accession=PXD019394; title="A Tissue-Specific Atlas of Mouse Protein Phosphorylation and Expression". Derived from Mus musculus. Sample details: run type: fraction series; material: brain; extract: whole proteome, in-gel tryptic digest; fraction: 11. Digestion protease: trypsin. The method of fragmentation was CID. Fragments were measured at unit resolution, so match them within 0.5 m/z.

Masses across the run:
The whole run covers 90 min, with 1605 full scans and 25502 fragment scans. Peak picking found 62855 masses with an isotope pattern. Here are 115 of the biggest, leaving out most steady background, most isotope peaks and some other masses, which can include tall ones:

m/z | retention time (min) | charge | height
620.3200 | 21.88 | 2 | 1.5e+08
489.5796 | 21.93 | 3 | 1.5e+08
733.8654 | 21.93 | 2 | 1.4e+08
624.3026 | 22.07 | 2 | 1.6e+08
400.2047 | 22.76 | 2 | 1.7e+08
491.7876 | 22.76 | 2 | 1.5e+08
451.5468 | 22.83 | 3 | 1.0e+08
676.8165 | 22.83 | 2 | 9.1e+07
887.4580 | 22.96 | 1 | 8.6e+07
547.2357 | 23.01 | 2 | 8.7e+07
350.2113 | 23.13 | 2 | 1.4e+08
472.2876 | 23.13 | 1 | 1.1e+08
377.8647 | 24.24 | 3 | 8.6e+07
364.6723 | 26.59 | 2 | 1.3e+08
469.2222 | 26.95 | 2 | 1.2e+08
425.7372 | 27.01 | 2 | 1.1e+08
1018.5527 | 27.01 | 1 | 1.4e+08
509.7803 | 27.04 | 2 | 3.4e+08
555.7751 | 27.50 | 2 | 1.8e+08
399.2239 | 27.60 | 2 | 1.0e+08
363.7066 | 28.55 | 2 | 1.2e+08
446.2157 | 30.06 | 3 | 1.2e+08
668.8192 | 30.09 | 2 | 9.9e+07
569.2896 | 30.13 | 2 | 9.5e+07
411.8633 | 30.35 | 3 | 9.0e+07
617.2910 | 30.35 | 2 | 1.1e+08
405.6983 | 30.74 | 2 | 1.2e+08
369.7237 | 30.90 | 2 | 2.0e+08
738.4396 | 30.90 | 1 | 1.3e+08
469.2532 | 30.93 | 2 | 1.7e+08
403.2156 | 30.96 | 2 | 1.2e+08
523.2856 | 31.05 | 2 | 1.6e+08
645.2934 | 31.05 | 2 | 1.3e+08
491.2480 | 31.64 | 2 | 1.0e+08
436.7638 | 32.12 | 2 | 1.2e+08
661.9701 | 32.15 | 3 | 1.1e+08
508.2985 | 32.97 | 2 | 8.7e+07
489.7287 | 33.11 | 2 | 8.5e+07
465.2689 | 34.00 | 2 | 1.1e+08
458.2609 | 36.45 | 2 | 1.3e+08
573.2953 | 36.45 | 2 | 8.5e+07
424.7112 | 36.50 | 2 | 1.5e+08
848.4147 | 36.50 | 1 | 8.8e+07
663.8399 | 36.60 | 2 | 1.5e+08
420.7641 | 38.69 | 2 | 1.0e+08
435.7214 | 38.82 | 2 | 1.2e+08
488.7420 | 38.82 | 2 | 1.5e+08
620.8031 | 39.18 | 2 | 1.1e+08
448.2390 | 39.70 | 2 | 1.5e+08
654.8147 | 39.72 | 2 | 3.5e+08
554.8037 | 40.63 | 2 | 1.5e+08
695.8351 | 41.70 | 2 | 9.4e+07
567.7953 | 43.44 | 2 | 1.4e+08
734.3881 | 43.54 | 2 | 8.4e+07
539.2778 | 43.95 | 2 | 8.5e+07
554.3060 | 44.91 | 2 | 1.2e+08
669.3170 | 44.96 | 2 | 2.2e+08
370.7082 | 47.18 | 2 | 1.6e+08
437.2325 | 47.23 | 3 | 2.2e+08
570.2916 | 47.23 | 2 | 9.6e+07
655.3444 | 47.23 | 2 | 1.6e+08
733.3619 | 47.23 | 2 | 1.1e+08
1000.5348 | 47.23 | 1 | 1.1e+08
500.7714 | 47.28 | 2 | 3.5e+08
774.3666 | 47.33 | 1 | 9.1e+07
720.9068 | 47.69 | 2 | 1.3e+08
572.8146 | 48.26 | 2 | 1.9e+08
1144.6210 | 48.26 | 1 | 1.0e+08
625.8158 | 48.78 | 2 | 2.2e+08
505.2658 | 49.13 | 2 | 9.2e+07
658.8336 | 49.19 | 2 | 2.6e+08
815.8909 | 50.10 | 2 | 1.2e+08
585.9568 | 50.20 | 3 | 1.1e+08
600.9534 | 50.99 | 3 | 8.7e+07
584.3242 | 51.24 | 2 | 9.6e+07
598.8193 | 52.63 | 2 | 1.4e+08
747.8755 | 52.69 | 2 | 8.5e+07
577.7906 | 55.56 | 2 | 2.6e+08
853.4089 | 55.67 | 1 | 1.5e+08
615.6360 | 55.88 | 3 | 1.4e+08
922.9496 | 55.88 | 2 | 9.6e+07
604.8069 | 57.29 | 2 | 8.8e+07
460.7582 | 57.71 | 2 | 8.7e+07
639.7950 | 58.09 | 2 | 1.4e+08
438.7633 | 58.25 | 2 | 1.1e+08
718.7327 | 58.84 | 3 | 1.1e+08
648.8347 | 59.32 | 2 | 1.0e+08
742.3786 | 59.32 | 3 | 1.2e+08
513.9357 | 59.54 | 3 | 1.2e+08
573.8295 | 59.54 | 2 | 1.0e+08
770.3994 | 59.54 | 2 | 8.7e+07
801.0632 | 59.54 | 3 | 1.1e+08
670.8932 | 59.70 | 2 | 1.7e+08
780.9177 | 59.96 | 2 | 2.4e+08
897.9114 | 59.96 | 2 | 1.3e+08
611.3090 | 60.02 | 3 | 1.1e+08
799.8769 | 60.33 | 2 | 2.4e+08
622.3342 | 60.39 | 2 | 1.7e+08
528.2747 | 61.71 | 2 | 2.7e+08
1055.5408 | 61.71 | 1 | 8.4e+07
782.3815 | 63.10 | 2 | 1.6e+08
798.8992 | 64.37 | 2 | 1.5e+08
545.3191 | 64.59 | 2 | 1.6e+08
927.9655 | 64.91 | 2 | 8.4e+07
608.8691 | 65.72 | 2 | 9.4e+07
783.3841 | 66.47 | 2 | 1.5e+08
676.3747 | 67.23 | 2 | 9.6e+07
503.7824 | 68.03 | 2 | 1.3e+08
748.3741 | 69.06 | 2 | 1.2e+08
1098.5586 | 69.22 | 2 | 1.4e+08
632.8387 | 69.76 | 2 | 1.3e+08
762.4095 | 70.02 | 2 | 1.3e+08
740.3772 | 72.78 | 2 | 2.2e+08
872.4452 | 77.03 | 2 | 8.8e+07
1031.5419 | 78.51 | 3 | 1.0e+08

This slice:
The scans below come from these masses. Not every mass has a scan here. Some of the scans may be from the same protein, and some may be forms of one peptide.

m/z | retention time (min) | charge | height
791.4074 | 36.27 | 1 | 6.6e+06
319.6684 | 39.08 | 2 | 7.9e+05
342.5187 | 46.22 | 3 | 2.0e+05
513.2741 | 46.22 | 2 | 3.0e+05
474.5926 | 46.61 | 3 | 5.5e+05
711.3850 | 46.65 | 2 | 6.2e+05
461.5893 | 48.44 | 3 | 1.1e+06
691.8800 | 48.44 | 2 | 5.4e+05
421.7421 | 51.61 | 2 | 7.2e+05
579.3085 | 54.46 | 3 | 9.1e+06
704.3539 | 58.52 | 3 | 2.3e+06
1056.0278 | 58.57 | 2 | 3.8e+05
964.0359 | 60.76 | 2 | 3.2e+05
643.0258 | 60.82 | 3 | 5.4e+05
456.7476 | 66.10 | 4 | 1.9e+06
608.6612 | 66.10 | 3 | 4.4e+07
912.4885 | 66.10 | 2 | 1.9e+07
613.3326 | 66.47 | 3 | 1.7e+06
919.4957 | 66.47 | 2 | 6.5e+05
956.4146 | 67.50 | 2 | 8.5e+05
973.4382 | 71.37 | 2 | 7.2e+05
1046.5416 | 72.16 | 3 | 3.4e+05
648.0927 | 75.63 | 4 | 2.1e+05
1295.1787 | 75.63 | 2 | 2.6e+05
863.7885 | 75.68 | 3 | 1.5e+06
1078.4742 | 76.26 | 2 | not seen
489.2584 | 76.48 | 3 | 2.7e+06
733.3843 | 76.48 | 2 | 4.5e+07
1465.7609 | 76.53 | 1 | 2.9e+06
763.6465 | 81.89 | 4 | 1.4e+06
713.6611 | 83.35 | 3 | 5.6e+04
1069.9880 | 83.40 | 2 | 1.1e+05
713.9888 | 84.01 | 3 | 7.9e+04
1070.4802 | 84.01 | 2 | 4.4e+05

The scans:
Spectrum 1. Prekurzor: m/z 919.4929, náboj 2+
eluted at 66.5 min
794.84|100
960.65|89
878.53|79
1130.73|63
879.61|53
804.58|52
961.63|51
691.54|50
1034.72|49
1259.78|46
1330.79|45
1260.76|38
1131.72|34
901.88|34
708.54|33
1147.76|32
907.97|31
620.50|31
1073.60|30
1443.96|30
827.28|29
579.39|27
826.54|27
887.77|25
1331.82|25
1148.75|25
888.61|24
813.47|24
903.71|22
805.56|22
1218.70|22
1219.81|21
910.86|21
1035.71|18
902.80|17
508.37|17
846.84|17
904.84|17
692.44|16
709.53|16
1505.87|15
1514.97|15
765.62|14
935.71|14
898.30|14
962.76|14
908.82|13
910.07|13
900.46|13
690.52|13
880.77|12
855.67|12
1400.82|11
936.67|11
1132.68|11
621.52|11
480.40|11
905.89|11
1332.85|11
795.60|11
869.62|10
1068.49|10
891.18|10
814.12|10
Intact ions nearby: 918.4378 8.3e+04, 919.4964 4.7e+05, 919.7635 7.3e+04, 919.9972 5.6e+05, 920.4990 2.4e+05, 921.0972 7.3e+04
Call: VSHALAEGLGVIAC[+71.0371]IGEK 70%; else anything else 30%
From: Triosephosphate isomerase (Tpi1, P17751), if the peptide is right
Explained peaks:
- 480.40: a5
- 508.37: b5
- 579.39: b6
- 620.50: y5
- 621.52: y5 M+1
- 690.52: b7-18
- 691.54: y6
- 692.44: y6 M+1
- 708.54: b7
- 709.53: b7 M+1
- 765.62: b8
- 804.58: y7
- 805.56: y7 M+1
- 826.54: y16(2+)
- 878.53: b9
- 879.61: b9 M+1
- 903.71: y8
- 910.86: prec-18(2+)
- 935.71: b10
- 960.65: y9
- 961.63: y9 M+1
- 1034.72: b11
- 1035.71: b11 M+1
- 1073.60: y10
- 1130.73: y11
- 1131.72: y11 M+1
- 1147.76: b12
- 1148.75: b12 M+1
- 1218.70: b13
- 1219.81: b13 M+1
- 1259.78: y12
- 1260.76: y12 M+1
- 1330.79: y13
- 1331.82: y13 M+1
- 1443.96: y14
- 1505.87: b15
- 1514.97: y15

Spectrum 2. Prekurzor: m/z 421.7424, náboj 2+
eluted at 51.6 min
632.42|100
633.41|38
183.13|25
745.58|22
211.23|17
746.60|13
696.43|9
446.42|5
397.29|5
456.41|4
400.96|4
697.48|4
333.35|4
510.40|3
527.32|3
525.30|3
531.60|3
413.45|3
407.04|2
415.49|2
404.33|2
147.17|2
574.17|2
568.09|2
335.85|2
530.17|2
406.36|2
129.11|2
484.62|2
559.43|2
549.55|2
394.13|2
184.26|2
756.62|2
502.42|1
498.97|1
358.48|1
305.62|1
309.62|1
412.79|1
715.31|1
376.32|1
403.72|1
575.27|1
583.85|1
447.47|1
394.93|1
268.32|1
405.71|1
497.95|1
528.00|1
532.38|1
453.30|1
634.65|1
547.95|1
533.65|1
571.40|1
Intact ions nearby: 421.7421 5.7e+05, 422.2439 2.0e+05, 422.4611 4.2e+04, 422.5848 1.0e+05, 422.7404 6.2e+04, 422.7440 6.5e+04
Call: PLGELWK 99%
From: Thymidylate kinase (Dtymk, P97930)
Explained peaks:
- 183.13: a2
- 211.23: b2
- 333.35: y2
- 397.29: b4
- 446.42: y3
- 447.47: y3 M+1
- 510.40: b5
- 632.42: y5
- 633.41: y5 M+1
- 696.43: b6
- 697.48: b6 M+1
- 745.58: y6
- 746.60: y6 M+1

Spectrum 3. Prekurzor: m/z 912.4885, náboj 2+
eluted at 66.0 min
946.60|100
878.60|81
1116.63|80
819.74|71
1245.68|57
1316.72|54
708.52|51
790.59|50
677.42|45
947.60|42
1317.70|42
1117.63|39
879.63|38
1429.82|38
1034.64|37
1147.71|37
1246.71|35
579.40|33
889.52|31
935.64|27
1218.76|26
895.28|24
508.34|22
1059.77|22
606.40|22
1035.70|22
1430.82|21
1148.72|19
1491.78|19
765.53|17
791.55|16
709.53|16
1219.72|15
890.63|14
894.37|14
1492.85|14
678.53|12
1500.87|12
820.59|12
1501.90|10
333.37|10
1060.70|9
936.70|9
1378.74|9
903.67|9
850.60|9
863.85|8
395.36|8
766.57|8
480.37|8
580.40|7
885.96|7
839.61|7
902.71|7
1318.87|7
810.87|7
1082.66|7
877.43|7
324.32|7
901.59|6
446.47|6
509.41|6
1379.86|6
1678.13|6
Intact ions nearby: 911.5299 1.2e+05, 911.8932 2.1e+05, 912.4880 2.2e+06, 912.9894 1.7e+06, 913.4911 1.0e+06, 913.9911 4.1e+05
Call: VSHALAEGLGVIAC[+57.0215]IGEK 99%
From: Triosephosphate isomerase (Tpi1, P17751)
Explained peaks:
- 324.32: b3
- 333.37: y3
- 395.36: b4
- 446.47: y4
- 480.37: a5
- 508.34: b5
- 509.41: b5 M+1
- 579.40: b6
- 580.40: b6 M+1
- 606.40: y5
- 677.42: y6
- 678.53: y6 M+1
- 708.52: b7
- 709.53: b7 M+1
- 765.53: b8
- 766.57: b8 M+1
- 790.59: y7
- 791.55: y7 M+1
- 819.74: y16(2+)
- 839.61: b17(2+)
- 878.60: b9
- 879.63: b9 M+1
- 889.52: y8
- 890.63: y8 M+1
- 903.67: prec-18(2+)
- 935.64: b10
- 936.70: b10 M+1
- 946.60: y9
- 947.60: y9 M+1
- 1034.64: b11
- 1035.70: b11 M+1
- 1059.77: y10
- 1060.70: y10 M+1
- 1116.63: y11
- 1117.63: y11 M+1
- 1147.71: b12
- 1148.72: b12 M+1
- 1218.76: b13
- 1219.72: b13 M+1
- 1245.68: y12
- 1246.71: y12 M+1
- 1316.72: y13
- 1317.70: y13 M+1
- 1378.74: b14
- 1379.86: b14 M+1
- 1429.82: y14
- 1430.82: y14 M+1
- 1491.78: b15
- 1492.85: b15 M+1
- 1500.87: y15
- 1501.90: y15 M+1
- 1678.13: b17

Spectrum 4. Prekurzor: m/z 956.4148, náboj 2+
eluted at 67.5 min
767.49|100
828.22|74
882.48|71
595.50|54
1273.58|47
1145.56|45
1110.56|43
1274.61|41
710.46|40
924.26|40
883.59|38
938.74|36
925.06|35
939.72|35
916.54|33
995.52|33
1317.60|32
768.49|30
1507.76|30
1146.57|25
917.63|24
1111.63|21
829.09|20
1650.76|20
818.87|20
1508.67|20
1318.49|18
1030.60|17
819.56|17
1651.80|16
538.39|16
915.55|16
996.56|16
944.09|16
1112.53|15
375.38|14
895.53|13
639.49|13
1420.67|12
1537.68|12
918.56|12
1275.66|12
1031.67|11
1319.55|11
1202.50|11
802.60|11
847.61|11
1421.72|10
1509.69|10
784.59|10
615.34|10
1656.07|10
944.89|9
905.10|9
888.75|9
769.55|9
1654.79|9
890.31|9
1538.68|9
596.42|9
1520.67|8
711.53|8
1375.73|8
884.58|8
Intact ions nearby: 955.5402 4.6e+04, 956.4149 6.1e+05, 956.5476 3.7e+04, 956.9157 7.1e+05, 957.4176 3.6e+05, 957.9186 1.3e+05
Call: WAFSM[+15.9949]YDLDGN[+0.9840]GYISR 98%
From: Neuron-specific calcium-binding protein hippocalcin (Hpca, P84075) (or a close relative)
Explained peaks:
- 375.38: y3
- 538.39: y4
- 595.50: y5
- 596.42: y5 M+1
- 639.49: b5
- 710.46: y6
- 711.53: y6 M+1
- 767.49: y7
- 768.49: y7 M+1
- 828.22: y14(2+)
- 882.48: y8
- 883.59: y8 M+1
- 995.52: y9
- 996.56: y9 M+1
- 1030.60: b8
- 1031.67: b8 M+1
- 1110.56: y10
- 1111.63: y10 M+1
- 1145.56: b9
- 1146.57: b9 M+1
- 1202.50: b10
- 1273.58: y11
- 1274.61: y11 M+1
- 1317.60: b11
- 1318.49: b11 M+1
- 1420.67: y12
- 1421.72: y12 M+1
- 1507.76: y13
- 1508.67: y13 M+1
- 1520.67: b13-17
- 1537.68: b13
- 1538.68: b13 M+1
- 1650.76: b14
- 1651.80: b14 M+1
- 1654.79: y14

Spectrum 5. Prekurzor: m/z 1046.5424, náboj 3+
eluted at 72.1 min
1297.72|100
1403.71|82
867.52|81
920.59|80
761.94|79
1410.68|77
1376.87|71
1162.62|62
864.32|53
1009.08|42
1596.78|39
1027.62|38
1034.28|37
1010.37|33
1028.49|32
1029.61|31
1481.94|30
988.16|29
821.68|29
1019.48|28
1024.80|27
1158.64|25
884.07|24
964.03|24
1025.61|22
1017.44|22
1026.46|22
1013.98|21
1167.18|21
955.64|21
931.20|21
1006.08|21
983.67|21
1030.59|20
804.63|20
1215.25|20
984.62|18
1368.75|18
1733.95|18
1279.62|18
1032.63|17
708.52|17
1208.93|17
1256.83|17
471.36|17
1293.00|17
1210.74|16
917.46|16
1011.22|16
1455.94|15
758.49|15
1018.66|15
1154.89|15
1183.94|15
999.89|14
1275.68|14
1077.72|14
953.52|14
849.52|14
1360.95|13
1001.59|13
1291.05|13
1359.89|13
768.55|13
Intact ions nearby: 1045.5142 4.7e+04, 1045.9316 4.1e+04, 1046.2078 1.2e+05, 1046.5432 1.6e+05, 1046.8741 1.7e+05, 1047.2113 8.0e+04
Call: RVEPPELPEDLKHWISYNETSSQLLR picked at isotope +1 99%
From: Protein THEM6 (Them6, Q80ZW2)
Explained peaks:
- 708.52: b6
- 761.94: b13-18(2+)
- 864.32: b14(2+)
- 867.52: y14(2+)
- 920.59: b15(2+)
- 964.03: b16(2+)
- 988.16: y16(2+)
- 1162.62: b10
- 1167.18: b19(2+)
- 1210.74: y10
- 1215.25: y20(2+)
- 1275.68: b11
- 1279.62: y21(2+) or y11-18
- 1297.72: y11
- 1359.89: b23-18(2+)
- 1368.75: b23(2+)
- 1376.87: y23(2+)
- 1403.71: b12
- 1410.68: y12
- 1481.94: b25(2+)
- 1596.78: y13
- 1733.95: y14

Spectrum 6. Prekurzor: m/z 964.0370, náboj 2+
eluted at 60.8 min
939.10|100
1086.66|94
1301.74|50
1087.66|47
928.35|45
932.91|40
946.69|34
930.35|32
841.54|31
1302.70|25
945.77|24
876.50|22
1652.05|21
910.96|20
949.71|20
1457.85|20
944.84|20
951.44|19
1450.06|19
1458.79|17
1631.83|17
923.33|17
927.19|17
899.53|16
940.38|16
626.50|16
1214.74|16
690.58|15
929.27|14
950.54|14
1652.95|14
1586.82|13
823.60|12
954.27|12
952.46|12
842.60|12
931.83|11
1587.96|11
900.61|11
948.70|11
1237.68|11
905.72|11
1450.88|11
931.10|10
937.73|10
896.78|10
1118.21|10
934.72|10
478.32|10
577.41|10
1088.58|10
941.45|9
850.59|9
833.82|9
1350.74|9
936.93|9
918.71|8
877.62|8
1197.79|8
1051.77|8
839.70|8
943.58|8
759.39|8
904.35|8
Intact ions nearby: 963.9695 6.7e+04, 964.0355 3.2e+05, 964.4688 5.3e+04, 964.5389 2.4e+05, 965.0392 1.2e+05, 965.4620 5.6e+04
Call: KIVEGVSQPIWLVSDTR 99%
From: Phosphomevalonate kinase (Pmvk, Q9D1G2)
Explained peaks:
- 478.32: y4
- 577.41: y5
- 626.50: b6
- 690.58: y6
- 823.60: b8-18
- 841.54: b8
- 842.60: b8 M+1
- 876.50: y7
- 877.62: y7 M+1
- 1051.77: b10
- 1086.66: y9
- 1087.66: y9 M+1
- 1214.74: y10
- 1237.68: b11
- 1301.74: y11
- 1302.70: y11 M+1
- 1350.74: b12
- 1457.85: y13
- 1458.79: y13 M+1
- 1586.82: y14
- 1587.96: y14 M+1
- 1652.05: b15
- 1652.95: b15 M+1

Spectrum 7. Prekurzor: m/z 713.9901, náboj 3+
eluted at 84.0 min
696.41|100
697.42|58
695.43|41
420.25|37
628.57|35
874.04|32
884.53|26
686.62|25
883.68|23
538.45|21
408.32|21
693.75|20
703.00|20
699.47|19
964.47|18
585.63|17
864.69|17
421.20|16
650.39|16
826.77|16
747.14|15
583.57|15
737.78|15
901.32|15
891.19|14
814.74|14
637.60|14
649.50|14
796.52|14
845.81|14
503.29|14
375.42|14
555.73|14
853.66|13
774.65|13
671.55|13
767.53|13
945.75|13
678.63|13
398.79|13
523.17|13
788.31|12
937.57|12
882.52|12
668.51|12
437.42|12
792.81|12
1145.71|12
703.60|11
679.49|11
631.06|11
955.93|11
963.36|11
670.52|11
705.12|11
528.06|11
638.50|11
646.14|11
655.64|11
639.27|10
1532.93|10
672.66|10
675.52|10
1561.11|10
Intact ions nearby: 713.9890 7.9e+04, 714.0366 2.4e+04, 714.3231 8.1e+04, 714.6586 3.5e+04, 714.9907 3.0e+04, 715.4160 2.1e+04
Against scan 4, the neutral mass is about 228.13 Da heavier. Shared peaks include scan 4's y3, y4, y7 and y8.
Call: LMWAFSMYDLDGN[+0.9840]GYISR 95%
From: Neuron-specific calcium-binding protein hippocalcin (Hpca, P84075)
Explained peaks:
- 375.42: y3
- 538.45: y4
- 555.73: y10(2+)
- 628.57: y11-18(2+)
- 637.60: y11(2+)
- 649.50: b5
- 703.00: y12(2+)
- 767.53: y7
- 792.81: b14-18(2+)
- 882.52: y8
- 883.68: b15(2+)

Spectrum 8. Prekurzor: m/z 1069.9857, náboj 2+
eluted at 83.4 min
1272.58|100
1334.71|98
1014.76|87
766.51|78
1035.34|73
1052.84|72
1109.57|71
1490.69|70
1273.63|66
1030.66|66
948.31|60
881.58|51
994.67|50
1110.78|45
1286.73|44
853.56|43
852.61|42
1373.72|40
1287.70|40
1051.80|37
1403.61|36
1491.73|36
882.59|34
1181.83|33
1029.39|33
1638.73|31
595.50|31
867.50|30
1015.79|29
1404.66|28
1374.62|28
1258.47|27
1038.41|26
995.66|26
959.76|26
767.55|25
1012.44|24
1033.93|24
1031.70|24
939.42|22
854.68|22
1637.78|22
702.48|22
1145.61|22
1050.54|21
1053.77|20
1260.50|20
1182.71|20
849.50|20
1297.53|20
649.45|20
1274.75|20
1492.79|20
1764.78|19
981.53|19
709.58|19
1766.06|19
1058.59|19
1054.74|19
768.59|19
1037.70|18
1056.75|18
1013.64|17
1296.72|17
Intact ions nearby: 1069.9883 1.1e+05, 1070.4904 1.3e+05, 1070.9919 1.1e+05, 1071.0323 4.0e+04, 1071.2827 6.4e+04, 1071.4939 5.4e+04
Against scan 4, the neutral mass is about 227.14 Da heavier. Shared peaks include that scan's y5. Moved by the same mass: scan 4's b13 to 1764.78 (b15 here), y7 to 994.67 (y9 here), y8 to 1109.57 (y10 here).
Call: LMWAFSMYDLDGNGYISR 99%
From: Neuron-specific calcium-binding protein hippocalcin (Hpca, P84075)
Explained peaks:
- 595.50: y5
- 649.45: b5
- 702.48: y12(2+)
- 709.58: y6
- 766.51: y7
- 767.55: y7 M+1
- 849.50: b7-18
- 867.50: b7
- 881.58: y8
- 882.59: y8 M+1
- 948.31: y16(2+)
- 994.67: y9
- 995.66: y9 M+1
- 1012.44: b8-18
- 1013.64: b8-18 M+1
- 1030.66: b8
- 1031.70: b8 M+1
- 1109.57: y10
- 1145.61: b9
- 1258.47: b10
- 1272.58: y11
- 1273.63: y11 M+1
- 1373.72: b11
- 1374.62: b11 M+1
- 1403.61: y12
- 1404.66: y12 M+1
- 1490.69: y13
- 1491.73: y13 M+1
- 1637.78: y14
- 1764.78: b15

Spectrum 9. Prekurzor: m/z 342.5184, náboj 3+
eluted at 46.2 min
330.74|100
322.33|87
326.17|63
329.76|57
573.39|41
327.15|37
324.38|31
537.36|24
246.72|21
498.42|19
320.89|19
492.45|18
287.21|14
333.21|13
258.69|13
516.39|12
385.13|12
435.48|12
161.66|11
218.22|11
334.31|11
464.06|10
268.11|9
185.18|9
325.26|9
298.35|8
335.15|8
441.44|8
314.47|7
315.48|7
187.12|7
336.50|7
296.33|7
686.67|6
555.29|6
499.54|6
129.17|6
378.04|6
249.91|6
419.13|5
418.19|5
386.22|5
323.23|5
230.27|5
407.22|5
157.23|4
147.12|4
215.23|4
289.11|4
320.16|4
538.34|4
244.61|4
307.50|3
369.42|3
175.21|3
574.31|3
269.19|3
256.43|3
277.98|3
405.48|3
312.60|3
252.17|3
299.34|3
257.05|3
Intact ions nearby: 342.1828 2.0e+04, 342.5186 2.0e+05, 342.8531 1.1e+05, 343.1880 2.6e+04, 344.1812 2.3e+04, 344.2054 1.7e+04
Call: EKFEGLFR 98%
From: Calcipressin-2 (Rcan2, Q9JHG2)
Explained peaks:
- 161.66: y2(2+)
- 175.21: y1
- 218.22: y3(2+)
- 230.27: a2
- 246.72: y4(2+)
- 268.11: b4(2+)
- 287.21: b5-18(2+)
- 322.33: y2
- 385.13: y6(2+)
- 435.48: y3
- 492.45: y4
- 516.39: b4-18
- 573.39: b5-18
- 574.31: b5-18 M+1

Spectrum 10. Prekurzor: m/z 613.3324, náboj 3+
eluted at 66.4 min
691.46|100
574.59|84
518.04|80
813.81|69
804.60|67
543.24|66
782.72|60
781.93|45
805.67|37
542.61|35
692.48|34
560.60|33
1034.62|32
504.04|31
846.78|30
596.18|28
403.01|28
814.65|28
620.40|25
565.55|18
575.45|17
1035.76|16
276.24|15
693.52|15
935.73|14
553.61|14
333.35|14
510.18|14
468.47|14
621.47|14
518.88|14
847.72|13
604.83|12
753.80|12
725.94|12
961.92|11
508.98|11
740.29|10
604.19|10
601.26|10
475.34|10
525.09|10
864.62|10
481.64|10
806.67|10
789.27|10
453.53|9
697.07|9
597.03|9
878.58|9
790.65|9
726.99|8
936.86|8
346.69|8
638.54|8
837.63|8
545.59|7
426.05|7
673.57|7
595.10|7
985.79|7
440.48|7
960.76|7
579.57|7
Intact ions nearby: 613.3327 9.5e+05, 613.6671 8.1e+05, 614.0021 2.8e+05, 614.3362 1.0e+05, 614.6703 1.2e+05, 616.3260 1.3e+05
Relative to scan 3, the neutral mass is about 14.01 Da heavier. Recurring here: scan 3's b6, b9, b10, b11 and y3. Shifted by that mass, divided by the ion's charge: that scan's b17(2+) to 846.78, y5 to 620.40, y6 to 691.46, y7 to 804.60, y9 to 960.76.
Call: VSHALAEGLGVIAC[+71.0371]IGEK 90%
From: Triosephosphate isomerase (Tpi1, P17751)
Explained peaks:
- 276.24: y2
- 333.35: y3
- 403.01: y7(2+)
- 468.47: b10(2+)
- 508.98: b11-18(2+)
- 518.04: b11(2+)
- 574.59: b12(2+)
- 579.57: b6
- 620.40: y5
- 621.47: y5 M+1
- 673.57: y6-18
- 691.46: y6
- 692.48: y6 M+1
- 697.07: b14(2+)
- 753.80: b15(2+)
- 781.93: b16(2+)
- 804.60: y7
- 805.67: y7 M+1
- 837.63: b17-18(2+)
- 846.78: b17(2+)
- 878.58: b9
- 935.73: b10
- 936.86: b10 M+1
- 960.76: y9
- 1034.62: b11
- 1035.76: b11 M+1

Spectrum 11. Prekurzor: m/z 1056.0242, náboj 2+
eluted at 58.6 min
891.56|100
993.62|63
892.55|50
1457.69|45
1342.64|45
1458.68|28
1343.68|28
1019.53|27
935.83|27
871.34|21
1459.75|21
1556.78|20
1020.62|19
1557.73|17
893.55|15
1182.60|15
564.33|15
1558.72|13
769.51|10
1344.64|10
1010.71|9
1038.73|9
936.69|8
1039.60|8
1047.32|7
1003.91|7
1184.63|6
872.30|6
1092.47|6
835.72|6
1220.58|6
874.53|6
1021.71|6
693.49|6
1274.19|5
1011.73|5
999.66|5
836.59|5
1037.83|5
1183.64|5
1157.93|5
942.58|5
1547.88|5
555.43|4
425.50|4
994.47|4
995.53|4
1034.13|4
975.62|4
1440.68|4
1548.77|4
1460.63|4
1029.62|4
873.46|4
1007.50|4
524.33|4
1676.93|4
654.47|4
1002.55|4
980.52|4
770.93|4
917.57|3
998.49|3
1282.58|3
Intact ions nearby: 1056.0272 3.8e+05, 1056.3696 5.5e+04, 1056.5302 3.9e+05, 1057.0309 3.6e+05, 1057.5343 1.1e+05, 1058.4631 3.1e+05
Call: LQEALVDC[+57.0215]YKPTEEFIR 99%
From: Protein phosphatase 1 regulatory subunit 14C (Ppp1r14c, Q8R4S0)
Explained peaks:
- 555.43: b5
- 564.33: y4
- 654.47: b6
- 693.49: y5
- 769.51: b7
- 871.34: y14(2+)
- 874.53: y7-17
- 891.56: y7
- 892.55: y7 M+1
- 935.83: y15(2+)
- 999.66: y16(2+)
- 1002.55: y8-17
- 1019.53: y8
- 1020.62: y8 M+1
- 1092.47: b9
- 1182.60: y9
- 1183.64: y9 M+1
- 1220.58: b10
- 1342.64: y10
- 1343.68: y10 M+1
- 1440.68: y11-17
- 1457.69: y11
- 1458.68: y11 M+1
- 1547.88: b13
- 1548.77: b13 M+1
- 1556.78: y12
- 1557.73: y12 M+1
- 1676.93: b14

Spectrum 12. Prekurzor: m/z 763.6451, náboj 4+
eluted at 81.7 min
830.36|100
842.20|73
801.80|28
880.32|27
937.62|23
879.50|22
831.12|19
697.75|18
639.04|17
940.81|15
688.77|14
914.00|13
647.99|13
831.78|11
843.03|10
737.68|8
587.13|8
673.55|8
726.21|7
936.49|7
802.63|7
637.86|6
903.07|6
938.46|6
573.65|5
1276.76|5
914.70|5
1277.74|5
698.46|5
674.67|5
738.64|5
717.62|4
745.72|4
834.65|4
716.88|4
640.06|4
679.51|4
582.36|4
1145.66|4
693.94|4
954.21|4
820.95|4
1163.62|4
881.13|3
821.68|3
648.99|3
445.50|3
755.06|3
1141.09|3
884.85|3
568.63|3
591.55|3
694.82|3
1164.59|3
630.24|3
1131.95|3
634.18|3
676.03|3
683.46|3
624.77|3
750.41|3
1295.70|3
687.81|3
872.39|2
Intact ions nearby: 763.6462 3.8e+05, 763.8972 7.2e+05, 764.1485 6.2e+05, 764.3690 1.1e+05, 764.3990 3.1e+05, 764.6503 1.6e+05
Call: not identified

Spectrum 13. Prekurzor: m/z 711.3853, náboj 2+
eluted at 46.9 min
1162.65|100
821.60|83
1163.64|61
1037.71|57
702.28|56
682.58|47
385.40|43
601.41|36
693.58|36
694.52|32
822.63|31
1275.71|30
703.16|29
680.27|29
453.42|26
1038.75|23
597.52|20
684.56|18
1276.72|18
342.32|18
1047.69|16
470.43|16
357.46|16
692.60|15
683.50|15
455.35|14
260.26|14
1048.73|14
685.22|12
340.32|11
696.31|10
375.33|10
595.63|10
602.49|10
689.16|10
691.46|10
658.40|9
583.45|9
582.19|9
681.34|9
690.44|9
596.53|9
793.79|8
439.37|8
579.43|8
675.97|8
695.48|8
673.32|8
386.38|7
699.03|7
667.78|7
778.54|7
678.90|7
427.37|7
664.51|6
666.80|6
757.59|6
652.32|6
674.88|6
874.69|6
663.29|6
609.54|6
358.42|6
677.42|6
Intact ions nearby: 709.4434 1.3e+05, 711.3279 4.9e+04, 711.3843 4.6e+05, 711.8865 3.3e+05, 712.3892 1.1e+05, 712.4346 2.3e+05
Call: RVEPPELPEDLK 99%
From: Protein THEM6 (Them6, Q80ZW2)
Explained peaks:
- 260.26: y2
- 357.46: a3 or y3-18
- 375.33: y3
- 385.40: b3
- 386.38: b3 M+1
- 579.43: b5
- 583.45: y5-18
- 601.41: y5
- 602.49: y5 M+1
- 690.44: b6-18
- 691.46: b6-17
- 702.28: prec-18(2+)
- 821.60: b7
- 822.63: b7 M+1
- 1037.71: y9
- 1038.75: y9 M+1
- 1047.69: b9
- 1048.73: b9 M+1
- 1162.65: b10
- 1163.64: b10 M+1
- 1275.71: b11
- 1276.72: b11 M+1

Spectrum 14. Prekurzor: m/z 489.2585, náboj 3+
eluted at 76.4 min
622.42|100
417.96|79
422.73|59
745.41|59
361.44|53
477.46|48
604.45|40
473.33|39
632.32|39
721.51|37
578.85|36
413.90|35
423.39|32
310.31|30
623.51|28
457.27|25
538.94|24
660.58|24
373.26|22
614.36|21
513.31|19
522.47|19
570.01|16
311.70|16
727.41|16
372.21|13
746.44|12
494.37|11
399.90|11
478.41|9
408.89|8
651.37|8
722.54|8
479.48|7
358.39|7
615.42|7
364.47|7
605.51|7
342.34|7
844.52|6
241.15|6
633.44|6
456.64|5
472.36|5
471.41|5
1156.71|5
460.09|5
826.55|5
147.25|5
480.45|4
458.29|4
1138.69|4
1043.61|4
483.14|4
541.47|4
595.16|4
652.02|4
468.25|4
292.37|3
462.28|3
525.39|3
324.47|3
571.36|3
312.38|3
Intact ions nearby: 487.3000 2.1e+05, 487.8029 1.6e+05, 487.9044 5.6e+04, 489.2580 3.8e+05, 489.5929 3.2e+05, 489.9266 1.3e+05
Call: EEMLEIVQAIYK 99%
From: Neuron-specific calcium-binding protein hippocalcin (Hpca, P84075)
Explained peaks:
- 147.25: y1
- 241.15: b2-18
- 310.31: y2
- 311.70: y5(2+)
- 361.44: y6(2+)
- 372.21: b3-18
- 373.26: b6(2+)
- 413.90: b7-18(2+)
- 417.96: y7(2+)
- 422.73: b7(2+)
- 423.39: y3
- 494.37: y4
- 513.31: b9-18(2+)
- 522.47: b9(2+)
- 538.94: y9(2+)
- 570.01: b10-18(2+)
- 578.85: b10(2+)
- 604.45: y10(2+) or y5-18
- 614.36: b5-18
- 615.42: b5-18 M+1
- 622.42: y5
- 623.51: y5 M+1
- 632.32: b5
- 633.44: b5 M+1
- 651.37: b11-18(2+)
- 660.58: b11(2+)
- 721.51: y6
- 722.54: y6 M+1
- 727.41: b6-18
- 745.41: b6
- 746.44: b6 M+1
- 826.55: b7-18
- 844.52: b7
- 1043.61: b9
- 1138.69: b10-18
- 1156.71: b10

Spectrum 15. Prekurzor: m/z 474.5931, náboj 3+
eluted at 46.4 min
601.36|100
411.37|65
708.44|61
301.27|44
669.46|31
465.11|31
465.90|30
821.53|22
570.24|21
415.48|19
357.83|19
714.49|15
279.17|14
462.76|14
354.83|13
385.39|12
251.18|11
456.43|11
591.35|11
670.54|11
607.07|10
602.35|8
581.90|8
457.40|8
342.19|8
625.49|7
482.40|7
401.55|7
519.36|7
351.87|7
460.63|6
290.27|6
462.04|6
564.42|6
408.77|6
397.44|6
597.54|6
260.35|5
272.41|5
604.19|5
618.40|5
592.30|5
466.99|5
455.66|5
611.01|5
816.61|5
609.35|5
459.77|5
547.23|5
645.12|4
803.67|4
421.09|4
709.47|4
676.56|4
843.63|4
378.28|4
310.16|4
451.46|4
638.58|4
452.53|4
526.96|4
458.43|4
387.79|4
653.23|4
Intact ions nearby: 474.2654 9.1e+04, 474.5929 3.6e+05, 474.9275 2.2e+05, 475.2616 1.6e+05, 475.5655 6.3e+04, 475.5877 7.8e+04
The same neutral mass as scan 13, at another charge and at about the same time. Shared peaks include scan 13's b3, b7, y2 and y5.
Call: RVEPPELPEDLK 99%
From: Protein THEM6 (Them6, Q80ZW2)
Explained peaks:
- 260.35: y2
- 301.27: y5(2+)
- 354.83: b6(2+)
- 357.83: y6(2+)
- 385.39: b3
- 411.37: b7(2+)
- 459.77: b8(2+)
- 482.40: b4
- 519.36: y9(2+)
- 581.90: b10(2+)
- 601.36: y5
- 602.35: y5 M+1
- 708.44: b6
- 709.47: b6 M+1
- 714.49: y6
- 821.53: b7

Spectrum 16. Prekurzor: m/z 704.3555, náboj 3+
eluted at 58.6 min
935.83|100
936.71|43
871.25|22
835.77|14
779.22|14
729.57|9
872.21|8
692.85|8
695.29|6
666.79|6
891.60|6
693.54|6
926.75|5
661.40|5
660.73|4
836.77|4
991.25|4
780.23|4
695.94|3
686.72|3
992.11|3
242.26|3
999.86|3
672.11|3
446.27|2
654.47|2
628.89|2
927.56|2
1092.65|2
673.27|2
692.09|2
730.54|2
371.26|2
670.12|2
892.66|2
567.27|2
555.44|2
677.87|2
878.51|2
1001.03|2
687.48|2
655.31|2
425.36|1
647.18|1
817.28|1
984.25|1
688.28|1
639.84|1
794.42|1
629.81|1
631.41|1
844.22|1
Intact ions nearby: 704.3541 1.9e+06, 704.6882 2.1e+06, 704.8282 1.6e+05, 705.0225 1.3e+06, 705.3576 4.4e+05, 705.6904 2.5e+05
The same neutral mass as scan 11, at another charge and at about the same time. The peaks in common include scan 11's b6, b9, y5, y7, y14(2+), y15(2+) and y16(2+).
Call: LQEALVDC[+57.0215]YKPTEEFIR 99%
From: Protein phosphatase 1 regulatory subunit 14C (Ppp1r14c, Q8R4S0)
Explained peaks:
- 242.26: b2
- 446.27: y7(2+)
- 654.47: b6
- 672.11: y10(2+)
- 693.54: y5
- 729.57: y11(2+)
- 779.22: y12(2+)
- 835.77: y13(2+)
- 871.25: y14(2+)
- 891.60: y7
- 892.66: y7 M+1
- 926.75: y15-18(2+)
- 935.83: y15(2+)
- 999.86: y16(2+)
- 1092.65: b9

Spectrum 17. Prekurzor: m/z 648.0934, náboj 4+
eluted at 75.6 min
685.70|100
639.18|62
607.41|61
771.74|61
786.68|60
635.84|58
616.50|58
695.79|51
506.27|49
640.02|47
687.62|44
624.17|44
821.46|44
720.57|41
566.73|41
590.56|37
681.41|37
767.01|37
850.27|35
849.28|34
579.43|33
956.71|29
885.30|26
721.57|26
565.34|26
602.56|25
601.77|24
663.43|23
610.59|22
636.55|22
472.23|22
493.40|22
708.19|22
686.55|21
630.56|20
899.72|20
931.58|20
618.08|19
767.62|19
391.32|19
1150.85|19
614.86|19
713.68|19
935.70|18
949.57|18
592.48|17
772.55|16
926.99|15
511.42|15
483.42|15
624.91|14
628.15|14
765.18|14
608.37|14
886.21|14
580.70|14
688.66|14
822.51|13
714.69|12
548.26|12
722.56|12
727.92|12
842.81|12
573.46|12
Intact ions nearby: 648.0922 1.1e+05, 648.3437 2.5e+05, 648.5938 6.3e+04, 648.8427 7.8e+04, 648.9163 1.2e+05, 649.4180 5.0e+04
Call: C[+57.0215]IVVEEGKEILVGDVGATITDPFK 99%
From: Destrin (Dstn, Q9R0P5)
Explained peaks:
- 391.32: y3
- 472.23: b4
- 506.27: y4
- 579.43: b10(2+)
- 607.41: y5
- 608.37: y5 M+1
- 635.84: b11(2+)
- 685.70: b12(2+)
- 720.57: y6
- 771.74: b14(2+)
- 821.46: y7
- 822.51: y7 M+1
- 849.28: b16(2+)
- 885.30: b17(2+)
- 931.58: y9-18
- 935.70: b18(2+)
- 949.57: y9

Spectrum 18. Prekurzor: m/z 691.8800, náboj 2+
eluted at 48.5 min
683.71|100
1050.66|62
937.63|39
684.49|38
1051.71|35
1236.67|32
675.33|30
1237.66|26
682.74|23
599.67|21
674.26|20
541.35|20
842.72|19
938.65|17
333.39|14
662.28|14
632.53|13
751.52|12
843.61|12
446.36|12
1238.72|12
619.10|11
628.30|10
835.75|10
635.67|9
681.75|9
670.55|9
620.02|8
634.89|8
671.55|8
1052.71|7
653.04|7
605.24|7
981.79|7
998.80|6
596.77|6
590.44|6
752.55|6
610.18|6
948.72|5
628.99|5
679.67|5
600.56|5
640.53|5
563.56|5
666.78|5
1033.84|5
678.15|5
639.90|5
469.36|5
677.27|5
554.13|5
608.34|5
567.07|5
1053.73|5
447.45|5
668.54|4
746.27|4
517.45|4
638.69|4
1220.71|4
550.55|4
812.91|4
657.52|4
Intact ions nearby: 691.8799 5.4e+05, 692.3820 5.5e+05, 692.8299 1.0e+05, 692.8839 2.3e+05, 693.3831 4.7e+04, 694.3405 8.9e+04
Compared with scan 2, this peptide measures about 540.28 Da heavier. Recurring here: scan 2's y2, y3 and y5. Moved by the same mass: scan 2's b2 to 751.52 (b7 here), b4 to 937.63 (b9 here), b5 to 1050.66 (b10 here), b6 to 1236.67 (b11 here).
Call: NAAQRPLGELWK 99%
From: Thymidylate kinase (Dtymk, P97930)
Explained peaks:
- 333.39: y2
- 446.36: y3
- 447.45: y3 M+1
- 541.35: b5
- 599.67: y10(2+)
- 619.10: b11(2+)
- 632.53: y5
- 634.89: y11(2+)
- 751.52: b7
- 752.55: b7 M+1
- 842.72: y7
- 843.61: y7 M+1
- 937.63: b9
- 938.65: b9 M+1
- 998.80: y8
- 1050.66: b10
- 1051.71: b10 M+1
- 1236.67: b11
- 1237.66: b11 M+1

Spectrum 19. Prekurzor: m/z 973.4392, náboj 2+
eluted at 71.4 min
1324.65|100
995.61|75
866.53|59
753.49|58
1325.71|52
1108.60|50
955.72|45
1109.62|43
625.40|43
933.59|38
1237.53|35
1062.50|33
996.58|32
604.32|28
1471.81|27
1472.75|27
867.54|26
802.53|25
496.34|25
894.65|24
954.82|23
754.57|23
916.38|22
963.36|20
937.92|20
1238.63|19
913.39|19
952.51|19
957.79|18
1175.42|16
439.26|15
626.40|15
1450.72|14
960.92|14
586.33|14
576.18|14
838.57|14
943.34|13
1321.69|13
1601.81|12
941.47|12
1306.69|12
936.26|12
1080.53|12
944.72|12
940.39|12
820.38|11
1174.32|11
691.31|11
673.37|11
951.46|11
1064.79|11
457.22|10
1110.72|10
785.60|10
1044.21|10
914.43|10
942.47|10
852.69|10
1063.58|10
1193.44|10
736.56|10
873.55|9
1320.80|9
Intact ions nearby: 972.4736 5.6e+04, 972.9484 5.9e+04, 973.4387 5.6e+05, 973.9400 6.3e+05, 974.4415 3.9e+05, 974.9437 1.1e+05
Call: EN[+0.9840]TEFSELELQEWYK 90%
From: Neuron-specific calcium-binding protein hippocalcin (Hpca, P84075)
Explained peaks:
- 457.22: b4-18
- 496.34: y3
- 604.32: b5-18
- 625.40: y4
- 626.40: y4 M+1
- 691.31: b6-18
- 736.56: y11(2+)
- 753.49: y5
- 754.57: y5 M+1
- 820.38: b7-18
- 866.53: y6
- 867.54: y6 M+1
- 951.46: b8
- 995.61: y7
- 996.58: y7 M+1
- 1062.50: b9-18
- 1063.58: b9-18 M+1
- 1080.53: b9
- 1108.60: y8
- 1109.62: y8 M+1
- 1237.53: y9
- 1238.63: y9 M+1
- 1306.69: y10-18
- 1321.69: b11
- 1324.65: y10
- 1325.71: y10 M+1
- 1450.72: b12
- 1471.81: y11
- 1472.75: y11 M+1

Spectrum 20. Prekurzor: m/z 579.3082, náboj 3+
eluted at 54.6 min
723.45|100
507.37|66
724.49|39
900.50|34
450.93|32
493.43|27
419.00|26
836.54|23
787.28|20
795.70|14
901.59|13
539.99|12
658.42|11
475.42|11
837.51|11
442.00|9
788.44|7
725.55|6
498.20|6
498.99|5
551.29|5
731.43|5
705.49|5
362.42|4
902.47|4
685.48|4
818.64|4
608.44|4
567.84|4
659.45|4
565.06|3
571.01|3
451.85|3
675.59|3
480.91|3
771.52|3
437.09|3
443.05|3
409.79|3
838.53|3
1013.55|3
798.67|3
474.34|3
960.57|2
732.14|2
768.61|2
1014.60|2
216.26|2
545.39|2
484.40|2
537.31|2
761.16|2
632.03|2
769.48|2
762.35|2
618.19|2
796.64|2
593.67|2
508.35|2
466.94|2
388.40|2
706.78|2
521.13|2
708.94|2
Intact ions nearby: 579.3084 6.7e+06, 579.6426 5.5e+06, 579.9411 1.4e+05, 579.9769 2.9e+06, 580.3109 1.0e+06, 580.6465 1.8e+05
Call: [+42.0106]-MC[+57.0215]FLELLELLVASR 99%
From: Protein Lines homolog 1 (Lins1, Q3U1D0)
Explained peaks:
- 419.00: b6(2+)
- 442.00: y8-18(2+)
- 450.93: y8(2+)
- 475.42: b7(2+)
- 507.37: y9(2+)
- 539.99: b8(2+)
- 545.39: y5
- 658.42: y6
- 659.45: y6 M+1
- 723.45: b5
- 724.49: b5 M+1
- 787.28: y7
- 788.44: y7 M+1
- 836.54: b6
- 837.51: b6 M+1
- 900.50: y8
- 901.59: y8 M+1
- 1013.55: y9

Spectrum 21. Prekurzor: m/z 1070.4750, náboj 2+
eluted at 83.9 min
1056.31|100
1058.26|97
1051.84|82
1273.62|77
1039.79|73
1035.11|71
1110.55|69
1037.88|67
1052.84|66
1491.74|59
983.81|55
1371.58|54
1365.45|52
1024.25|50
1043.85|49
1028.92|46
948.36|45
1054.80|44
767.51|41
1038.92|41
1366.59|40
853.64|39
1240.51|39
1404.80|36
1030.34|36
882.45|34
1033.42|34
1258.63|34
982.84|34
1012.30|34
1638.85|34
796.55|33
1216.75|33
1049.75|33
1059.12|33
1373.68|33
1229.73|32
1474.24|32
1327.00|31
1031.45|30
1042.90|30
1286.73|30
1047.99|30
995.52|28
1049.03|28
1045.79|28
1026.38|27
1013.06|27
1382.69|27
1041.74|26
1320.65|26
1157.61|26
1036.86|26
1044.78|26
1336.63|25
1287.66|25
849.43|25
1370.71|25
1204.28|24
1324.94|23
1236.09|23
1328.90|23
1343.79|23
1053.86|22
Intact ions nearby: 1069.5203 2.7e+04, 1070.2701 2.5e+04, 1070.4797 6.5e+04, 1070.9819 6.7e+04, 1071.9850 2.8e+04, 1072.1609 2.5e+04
Against scan 8, this peptide measures about 0.98 Da heavier. Recurring here: that scan's b8, b10 and b11.
Call: LMWAFSMYDLDGN[+0.9840]GYISR 90%
From: Neuron-specific calcium-binding protein hippocalcin (Hpca, P84075)
Explained peaks:
- 767.51: y7
- 849.43: b7-18
- 882.45: y8
- 995.52: y9
- 1030.34: b8
- 1031.45: b8 M+1
- 1110.55: y10
- 1258.63: b10
- 1273.62: y11
- 1373.68: b11
- 1404.80: y12
- 1491.74: y13
- 1638.85: y14

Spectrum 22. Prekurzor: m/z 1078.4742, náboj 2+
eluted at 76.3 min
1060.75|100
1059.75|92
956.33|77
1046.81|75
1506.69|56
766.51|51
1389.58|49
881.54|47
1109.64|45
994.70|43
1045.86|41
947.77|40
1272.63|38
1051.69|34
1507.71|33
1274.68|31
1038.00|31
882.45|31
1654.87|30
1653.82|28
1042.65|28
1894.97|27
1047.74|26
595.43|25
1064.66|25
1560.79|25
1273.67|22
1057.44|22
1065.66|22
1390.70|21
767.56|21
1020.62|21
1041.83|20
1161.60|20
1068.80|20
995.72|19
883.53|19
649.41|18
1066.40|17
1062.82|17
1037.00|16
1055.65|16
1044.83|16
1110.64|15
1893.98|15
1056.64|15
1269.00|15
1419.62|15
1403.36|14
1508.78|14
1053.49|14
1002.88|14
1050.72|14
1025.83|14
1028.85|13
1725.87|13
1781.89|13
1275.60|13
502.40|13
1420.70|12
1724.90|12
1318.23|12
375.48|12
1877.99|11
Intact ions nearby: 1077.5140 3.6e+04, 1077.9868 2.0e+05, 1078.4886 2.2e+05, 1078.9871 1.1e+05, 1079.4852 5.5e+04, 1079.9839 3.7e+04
Call: LMWAFSM[+15.9949]YDLDGNGYISR picked at isotope +1 55%; else LMWAFSM[+15.9949]YDLDGN[+0.9840]GYISR 15%; else anything else 30%
Either deamidation, or the instrument picked a heavier isotope.
From: Neuron-specific calcium-binding protein hippocalcin (Hpca, P84075), if the peptide is right
Explained peaks under the best match:
- 375.48: y3
- 502.40: b4
- 595.43: y5
- 649.41: b5
- 766.51: y7
- 767.56: y7 M+1
- 881.54: y8
- 882.45: y8 M+1
- 883.53: b7
- 956.33: y16(2+)
- 994.70: y9
- 995.72: y9 M+1
- 1109.64: y10
- 1110.64: y10 M+1
- 1161.60: b9
- 1272.63: y11
- 1273.67: y11 M+1
- 1274.68: b10
- 1275.60: b10 M+1
- 1389.58: b11
- 1390.70: b11 M+1
- 1419.62: y12
- 1420.70: y12 M+1
- 1506.69: y13
- 1507.71: y13 M+1
- 1560.79: b13
- 1653.82: y14
- 1654.87: y14 M+1
- 1724.90: y15
- 1725.87: y15 M+1
- 1893.98: b16

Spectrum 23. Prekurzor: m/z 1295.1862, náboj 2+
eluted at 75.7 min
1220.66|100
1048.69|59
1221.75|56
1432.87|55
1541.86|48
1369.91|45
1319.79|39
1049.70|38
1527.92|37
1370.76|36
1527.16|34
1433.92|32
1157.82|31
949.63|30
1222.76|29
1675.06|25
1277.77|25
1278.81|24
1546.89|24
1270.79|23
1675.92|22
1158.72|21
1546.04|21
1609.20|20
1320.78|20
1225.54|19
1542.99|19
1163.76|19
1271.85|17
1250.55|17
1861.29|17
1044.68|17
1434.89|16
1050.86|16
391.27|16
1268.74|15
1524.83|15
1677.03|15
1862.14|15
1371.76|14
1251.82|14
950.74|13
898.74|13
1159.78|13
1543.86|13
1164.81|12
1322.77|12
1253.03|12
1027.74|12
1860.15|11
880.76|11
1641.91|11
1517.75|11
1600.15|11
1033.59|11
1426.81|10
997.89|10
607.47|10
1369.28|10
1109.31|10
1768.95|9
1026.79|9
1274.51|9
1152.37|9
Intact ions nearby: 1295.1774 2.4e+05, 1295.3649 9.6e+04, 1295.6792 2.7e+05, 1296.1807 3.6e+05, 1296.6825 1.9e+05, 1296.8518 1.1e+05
Same neutral mass as scan 17, in a different charge state and at about the same time. Shared peaks include that scan's y3, y5 and y9.
Call: C[+57.0215]IVVEEGKEILVGDVGATITDPFK 90%
From: Destrin (Dstn, Q9R0P5)
Explained peaks:
- 391.27: y3
- 607.47: y5
- 949.63: y9
- 950.74: y9 M+1
- 1044.68: b9
- 1048.69: y10
- 1049.70: y10 M+1
- 1109.31: y21(2+)
- 1157.82: b10
- 1158.72: b10 M+1
- 1163.76: y11
- 1164.81: y11 M+1
- 1220.66: y12
- 1221.75: y12 M+1
- 1270.79: b11
- 1271.85: b11 M+1
- 1319.79: y13
- 1320.78: y13 M+1
- 1369.91: b12
- 1370.76: b12 M+1
- 1426.81: b13
- 1432.87: y14
- 1433.92: y14 M+1
- 1524.83: b14-17
- 1541.86: b14
- 1542.99: b14 M+1
- 1546.04: y15
- 1546.89: y15 M+1
- 1675.06: y16
- 1675.92: y16 M+1
- 1768.95: b17
- 1860.15: y18

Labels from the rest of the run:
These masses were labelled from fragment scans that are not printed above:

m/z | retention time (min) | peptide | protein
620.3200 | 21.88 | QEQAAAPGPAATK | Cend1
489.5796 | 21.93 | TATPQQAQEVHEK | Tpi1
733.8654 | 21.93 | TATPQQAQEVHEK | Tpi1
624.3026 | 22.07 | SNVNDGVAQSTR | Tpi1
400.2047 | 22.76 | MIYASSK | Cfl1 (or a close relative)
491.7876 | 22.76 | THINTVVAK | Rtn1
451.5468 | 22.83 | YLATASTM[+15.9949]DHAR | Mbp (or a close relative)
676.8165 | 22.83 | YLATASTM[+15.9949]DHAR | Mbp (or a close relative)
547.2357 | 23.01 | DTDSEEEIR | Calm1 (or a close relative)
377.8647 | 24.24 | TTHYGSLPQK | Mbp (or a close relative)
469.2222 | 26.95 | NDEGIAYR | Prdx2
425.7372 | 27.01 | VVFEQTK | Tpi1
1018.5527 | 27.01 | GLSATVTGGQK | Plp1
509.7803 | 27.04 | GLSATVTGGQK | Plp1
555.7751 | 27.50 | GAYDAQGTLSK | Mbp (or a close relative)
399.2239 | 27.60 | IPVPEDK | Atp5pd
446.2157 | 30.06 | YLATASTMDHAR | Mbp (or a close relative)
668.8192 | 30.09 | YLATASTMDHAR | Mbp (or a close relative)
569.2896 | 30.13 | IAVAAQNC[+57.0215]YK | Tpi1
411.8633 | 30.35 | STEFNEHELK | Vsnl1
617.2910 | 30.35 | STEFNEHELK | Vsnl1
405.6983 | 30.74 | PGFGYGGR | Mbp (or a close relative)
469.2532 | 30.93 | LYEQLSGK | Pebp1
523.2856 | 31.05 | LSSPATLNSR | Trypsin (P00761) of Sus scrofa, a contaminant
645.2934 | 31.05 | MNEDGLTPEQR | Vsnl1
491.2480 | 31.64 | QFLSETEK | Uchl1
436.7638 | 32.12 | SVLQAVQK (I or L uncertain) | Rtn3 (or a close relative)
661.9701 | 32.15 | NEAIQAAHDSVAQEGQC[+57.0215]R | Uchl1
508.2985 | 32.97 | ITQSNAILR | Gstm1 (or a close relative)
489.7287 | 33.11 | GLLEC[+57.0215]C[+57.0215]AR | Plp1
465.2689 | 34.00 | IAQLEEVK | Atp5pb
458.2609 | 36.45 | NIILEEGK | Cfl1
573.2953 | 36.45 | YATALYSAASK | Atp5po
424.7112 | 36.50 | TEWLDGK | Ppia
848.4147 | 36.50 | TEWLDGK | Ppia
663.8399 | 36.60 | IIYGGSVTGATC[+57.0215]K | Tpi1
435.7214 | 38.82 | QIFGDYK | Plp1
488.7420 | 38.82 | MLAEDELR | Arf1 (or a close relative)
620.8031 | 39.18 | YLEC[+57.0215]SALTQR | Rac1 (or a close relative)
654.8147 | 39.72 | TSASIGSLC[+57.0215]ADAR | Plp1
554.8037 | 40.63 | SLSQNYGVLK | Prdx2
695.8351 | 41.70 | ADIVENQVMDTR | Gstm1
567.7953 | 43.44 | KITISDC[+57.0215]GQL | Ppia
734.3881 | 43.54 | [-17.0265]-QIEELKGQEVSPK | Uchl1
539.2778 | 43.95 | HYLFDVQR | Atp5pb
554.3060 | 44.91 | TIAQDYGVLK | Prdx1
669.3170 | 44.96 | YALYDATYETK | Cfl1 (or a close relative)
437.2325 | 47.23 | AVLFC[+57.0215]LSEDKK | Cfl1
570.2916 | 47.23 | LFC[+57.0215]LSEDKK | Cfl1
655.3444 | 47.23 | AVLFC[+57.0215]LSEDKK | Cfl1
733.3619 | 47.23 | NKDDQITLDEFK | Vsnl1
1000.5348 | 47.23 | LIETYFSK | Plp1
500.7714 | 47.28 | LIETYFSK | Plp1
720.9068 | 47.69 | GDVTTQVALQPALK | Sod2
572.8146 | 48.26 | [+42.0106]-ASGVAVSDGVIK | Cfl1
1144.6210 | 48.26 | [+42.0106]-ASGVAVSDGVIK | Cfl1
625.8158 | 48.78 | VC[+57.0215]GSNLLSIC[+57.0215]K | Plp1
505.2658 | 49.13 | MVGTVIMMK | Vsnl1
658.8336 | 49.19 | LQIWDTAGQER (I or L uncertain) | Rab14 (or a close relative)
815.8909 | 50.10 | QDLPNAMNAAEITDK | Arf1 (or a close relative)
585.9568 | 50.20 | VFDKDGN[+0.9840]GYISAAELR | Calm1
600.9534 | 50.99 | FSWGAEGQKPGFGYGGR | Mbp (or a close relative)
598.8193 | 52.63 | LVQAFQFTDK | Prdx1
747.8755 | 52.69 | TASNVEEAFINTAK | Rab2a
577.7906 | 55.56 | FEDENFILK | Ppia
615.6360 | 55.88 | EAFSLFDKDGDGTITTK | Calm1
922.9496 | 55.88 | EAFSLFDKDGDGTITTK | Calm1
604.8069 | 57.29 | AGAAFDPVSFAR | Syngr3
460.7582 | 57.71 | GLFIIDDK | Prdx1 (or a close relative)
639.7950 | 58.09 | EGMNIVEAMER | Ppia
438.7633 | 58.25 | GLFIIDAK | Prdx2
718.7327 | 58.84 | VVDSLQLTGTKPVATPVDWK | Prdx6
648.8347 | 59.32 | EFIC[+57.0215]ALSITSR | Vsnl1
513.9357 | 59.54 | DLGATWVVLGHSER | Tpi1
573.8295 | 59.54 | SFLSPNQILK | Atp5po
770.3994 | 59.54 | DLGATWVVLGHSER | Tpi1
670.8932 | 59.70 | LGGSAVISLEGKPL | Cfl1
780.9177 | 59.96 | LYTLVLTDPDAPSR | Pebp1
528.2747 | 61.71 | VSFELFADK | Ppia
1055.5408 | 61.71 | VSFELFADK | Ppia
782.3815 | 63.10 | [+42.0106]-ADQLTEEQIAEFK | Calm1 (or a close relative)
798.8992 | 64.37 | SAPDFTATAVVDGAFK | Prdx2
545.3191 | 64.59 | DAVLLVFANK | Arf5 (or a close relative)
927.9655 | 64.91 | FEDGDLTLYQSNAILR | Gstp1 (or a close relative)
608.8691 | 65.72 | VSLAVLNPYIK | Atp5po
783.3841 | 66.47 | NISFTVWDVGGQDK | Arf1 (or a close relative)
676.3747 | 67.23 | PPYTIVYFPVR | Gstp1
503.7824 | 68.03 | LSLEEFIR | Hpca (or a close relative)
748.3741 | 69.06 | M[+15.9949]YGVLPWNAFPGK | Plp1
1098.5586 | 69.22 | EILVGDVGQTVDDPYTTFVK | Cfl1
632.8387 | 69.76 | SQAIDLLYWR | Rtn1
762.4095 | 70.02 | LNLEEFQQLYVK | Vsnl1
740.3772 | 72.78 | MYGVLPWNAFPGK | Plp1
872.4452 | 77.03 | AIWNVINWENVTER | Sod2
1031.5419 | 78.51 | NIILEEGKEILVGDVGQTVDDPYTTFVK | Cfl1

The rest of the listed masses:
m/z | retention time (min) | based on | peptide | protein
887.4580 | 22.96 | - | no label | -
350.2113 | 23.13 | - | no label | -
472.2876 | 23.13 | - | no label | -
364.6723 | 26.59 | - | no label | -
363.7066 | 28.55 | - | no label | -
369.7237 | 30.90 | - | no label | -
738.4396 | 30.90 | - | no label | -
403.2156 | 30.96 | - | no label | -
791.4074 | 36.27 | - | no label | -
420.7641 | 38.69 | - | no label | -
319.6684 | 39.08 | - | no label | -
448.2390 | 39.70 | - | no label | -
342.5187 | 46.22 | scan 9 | EKFEGLFR | Rcan2
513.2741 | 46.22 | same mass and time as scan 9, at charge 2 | EKFEGLFR | Rcan2
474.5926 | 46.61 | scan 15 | RVEPPELPEDLK | Them6
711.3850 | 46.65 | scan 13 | RVEPPELPEDLK | Them6
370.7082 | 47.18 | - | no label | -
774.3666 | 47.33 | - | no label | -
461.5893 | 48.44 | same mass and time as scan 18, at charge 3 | NAAQRPLGELWK | Dtymk
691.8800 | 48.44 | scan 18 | NAAQRPLGELWK | Dtymk
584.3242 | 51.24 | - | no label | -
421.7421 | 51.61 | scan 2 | PLGELWK | Dtymk
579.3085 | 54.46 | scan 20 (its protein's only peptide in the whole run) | [+42.0106]-MC[+57.0215]FLELLELLVASR | Lins1 (rests on one peptide)
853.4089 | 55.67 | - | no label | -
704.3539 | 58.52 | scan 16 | LQEALVDC[+57.0215]YKPTEEFIR | Ppp1r14c
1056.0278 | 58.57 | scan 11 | LQEALVDC[+57.0215]YKPTEEFIR | Ppp1r14c
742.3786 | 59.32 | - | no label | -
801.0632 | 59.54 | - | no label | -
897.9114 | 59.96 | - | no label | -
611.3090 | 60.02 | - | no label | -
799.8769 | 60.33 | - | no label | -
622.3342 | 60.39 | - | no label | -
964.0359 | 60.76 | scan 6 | KIVEGVSQPIWLVSDTR | Pmvk
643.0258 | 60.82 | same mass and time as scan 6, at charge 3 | KIVEGVSQPIWLVSDTR | Pmvk
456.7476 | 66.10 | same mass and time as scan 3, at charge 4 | VSHALAEGLGVIAC[+57.0215]IGEK | Tpi1
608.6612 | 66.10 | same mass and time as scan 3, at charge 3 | VSHALAEGLGVIAC[+57.0215]IGEK | Tpi1
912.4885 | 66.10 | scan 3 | VSHALAEGLGVIAC[+57.0215]IGEK | Tpi1
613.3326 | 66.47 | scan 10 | VSHALAEGLGVIAC[+71.0371]IGEK | Tpi1
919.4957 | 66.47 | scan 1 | VSHALAEGLGVIAC[+71.0371]IGEK (uncertain) | Tpi1, if the peptide is right
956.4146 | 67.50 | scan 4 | WAFSM[+15.9949]YDLDGN[+0.9840]GYISR | Hpca (or a close relative)
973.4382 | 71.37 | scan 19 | EN[+0.9840]TEFSELELQEWYK | Hpca
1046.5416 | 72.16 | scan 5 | RVEPPELPEDLKHWISYNETSSQLLR picked at isotope +1 | Them6
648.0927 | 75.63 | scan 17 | C[+57.0215]IVVEEGKEILVGDVGATITDPFK | Dstn
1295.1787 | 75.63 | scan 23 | C[+57.0215]IVVEEGKEILVGDVGATITDPFK | Dstn
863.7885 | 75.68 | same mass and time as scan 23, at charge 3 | C[+57.0215]IVVEEGKEILVGDVGATITDPFK | Dstn
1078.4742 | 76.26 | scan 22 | LMWAFSM[+15.9949]YDLDGNGYISR picked at isotope +1 (uncertain) | Hpca, if the peptide is right
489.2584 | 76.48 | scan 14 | EEMLEIVQAIYK | Hpca
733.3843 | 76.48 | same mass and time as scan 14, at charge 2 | EEMLEIVQAIYK | Hpca
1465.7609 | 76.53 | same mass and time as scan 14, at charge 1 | EEMLEIVQAIYK | Hpca
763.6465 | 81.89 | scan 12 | no label | -
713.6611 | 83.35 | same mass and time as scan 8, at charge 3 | LMWAFSMYDLDGNGYISR | Hpca
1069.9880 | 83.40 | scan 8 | LMWAFSMYDLDGNGYISR | Hpca
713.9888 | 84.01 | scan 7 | LMWAFSMYDLDGN[+0.9840]GYISR | Hpca
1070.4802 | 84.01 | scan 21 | LMWAFSMYDLDGN[+0.9840]GYISR | Hpca

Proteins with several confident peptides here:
- Scans 2 and 18: 2 peptides of Thymidylate kinase (Dtymk, P97930). These scans cover residues 201-212 of its 212 residues.
- Scans 4, 7, 8, 14, 19 and 21: 4 peptides of Neuron-specific calcium-binding protein hippocalcin (Hpca, P84075). These scans cover residues 18-32 and 101-130 of its 193 residues. 1 of the peptides could also come from a close relative. Scan 22 may belong here too.
- Scans 5, 13 and 15: 2 peptides of Protein THEM6 (Them6, Q80ZW2). These scans cover residues 171-196 of its 207 residues.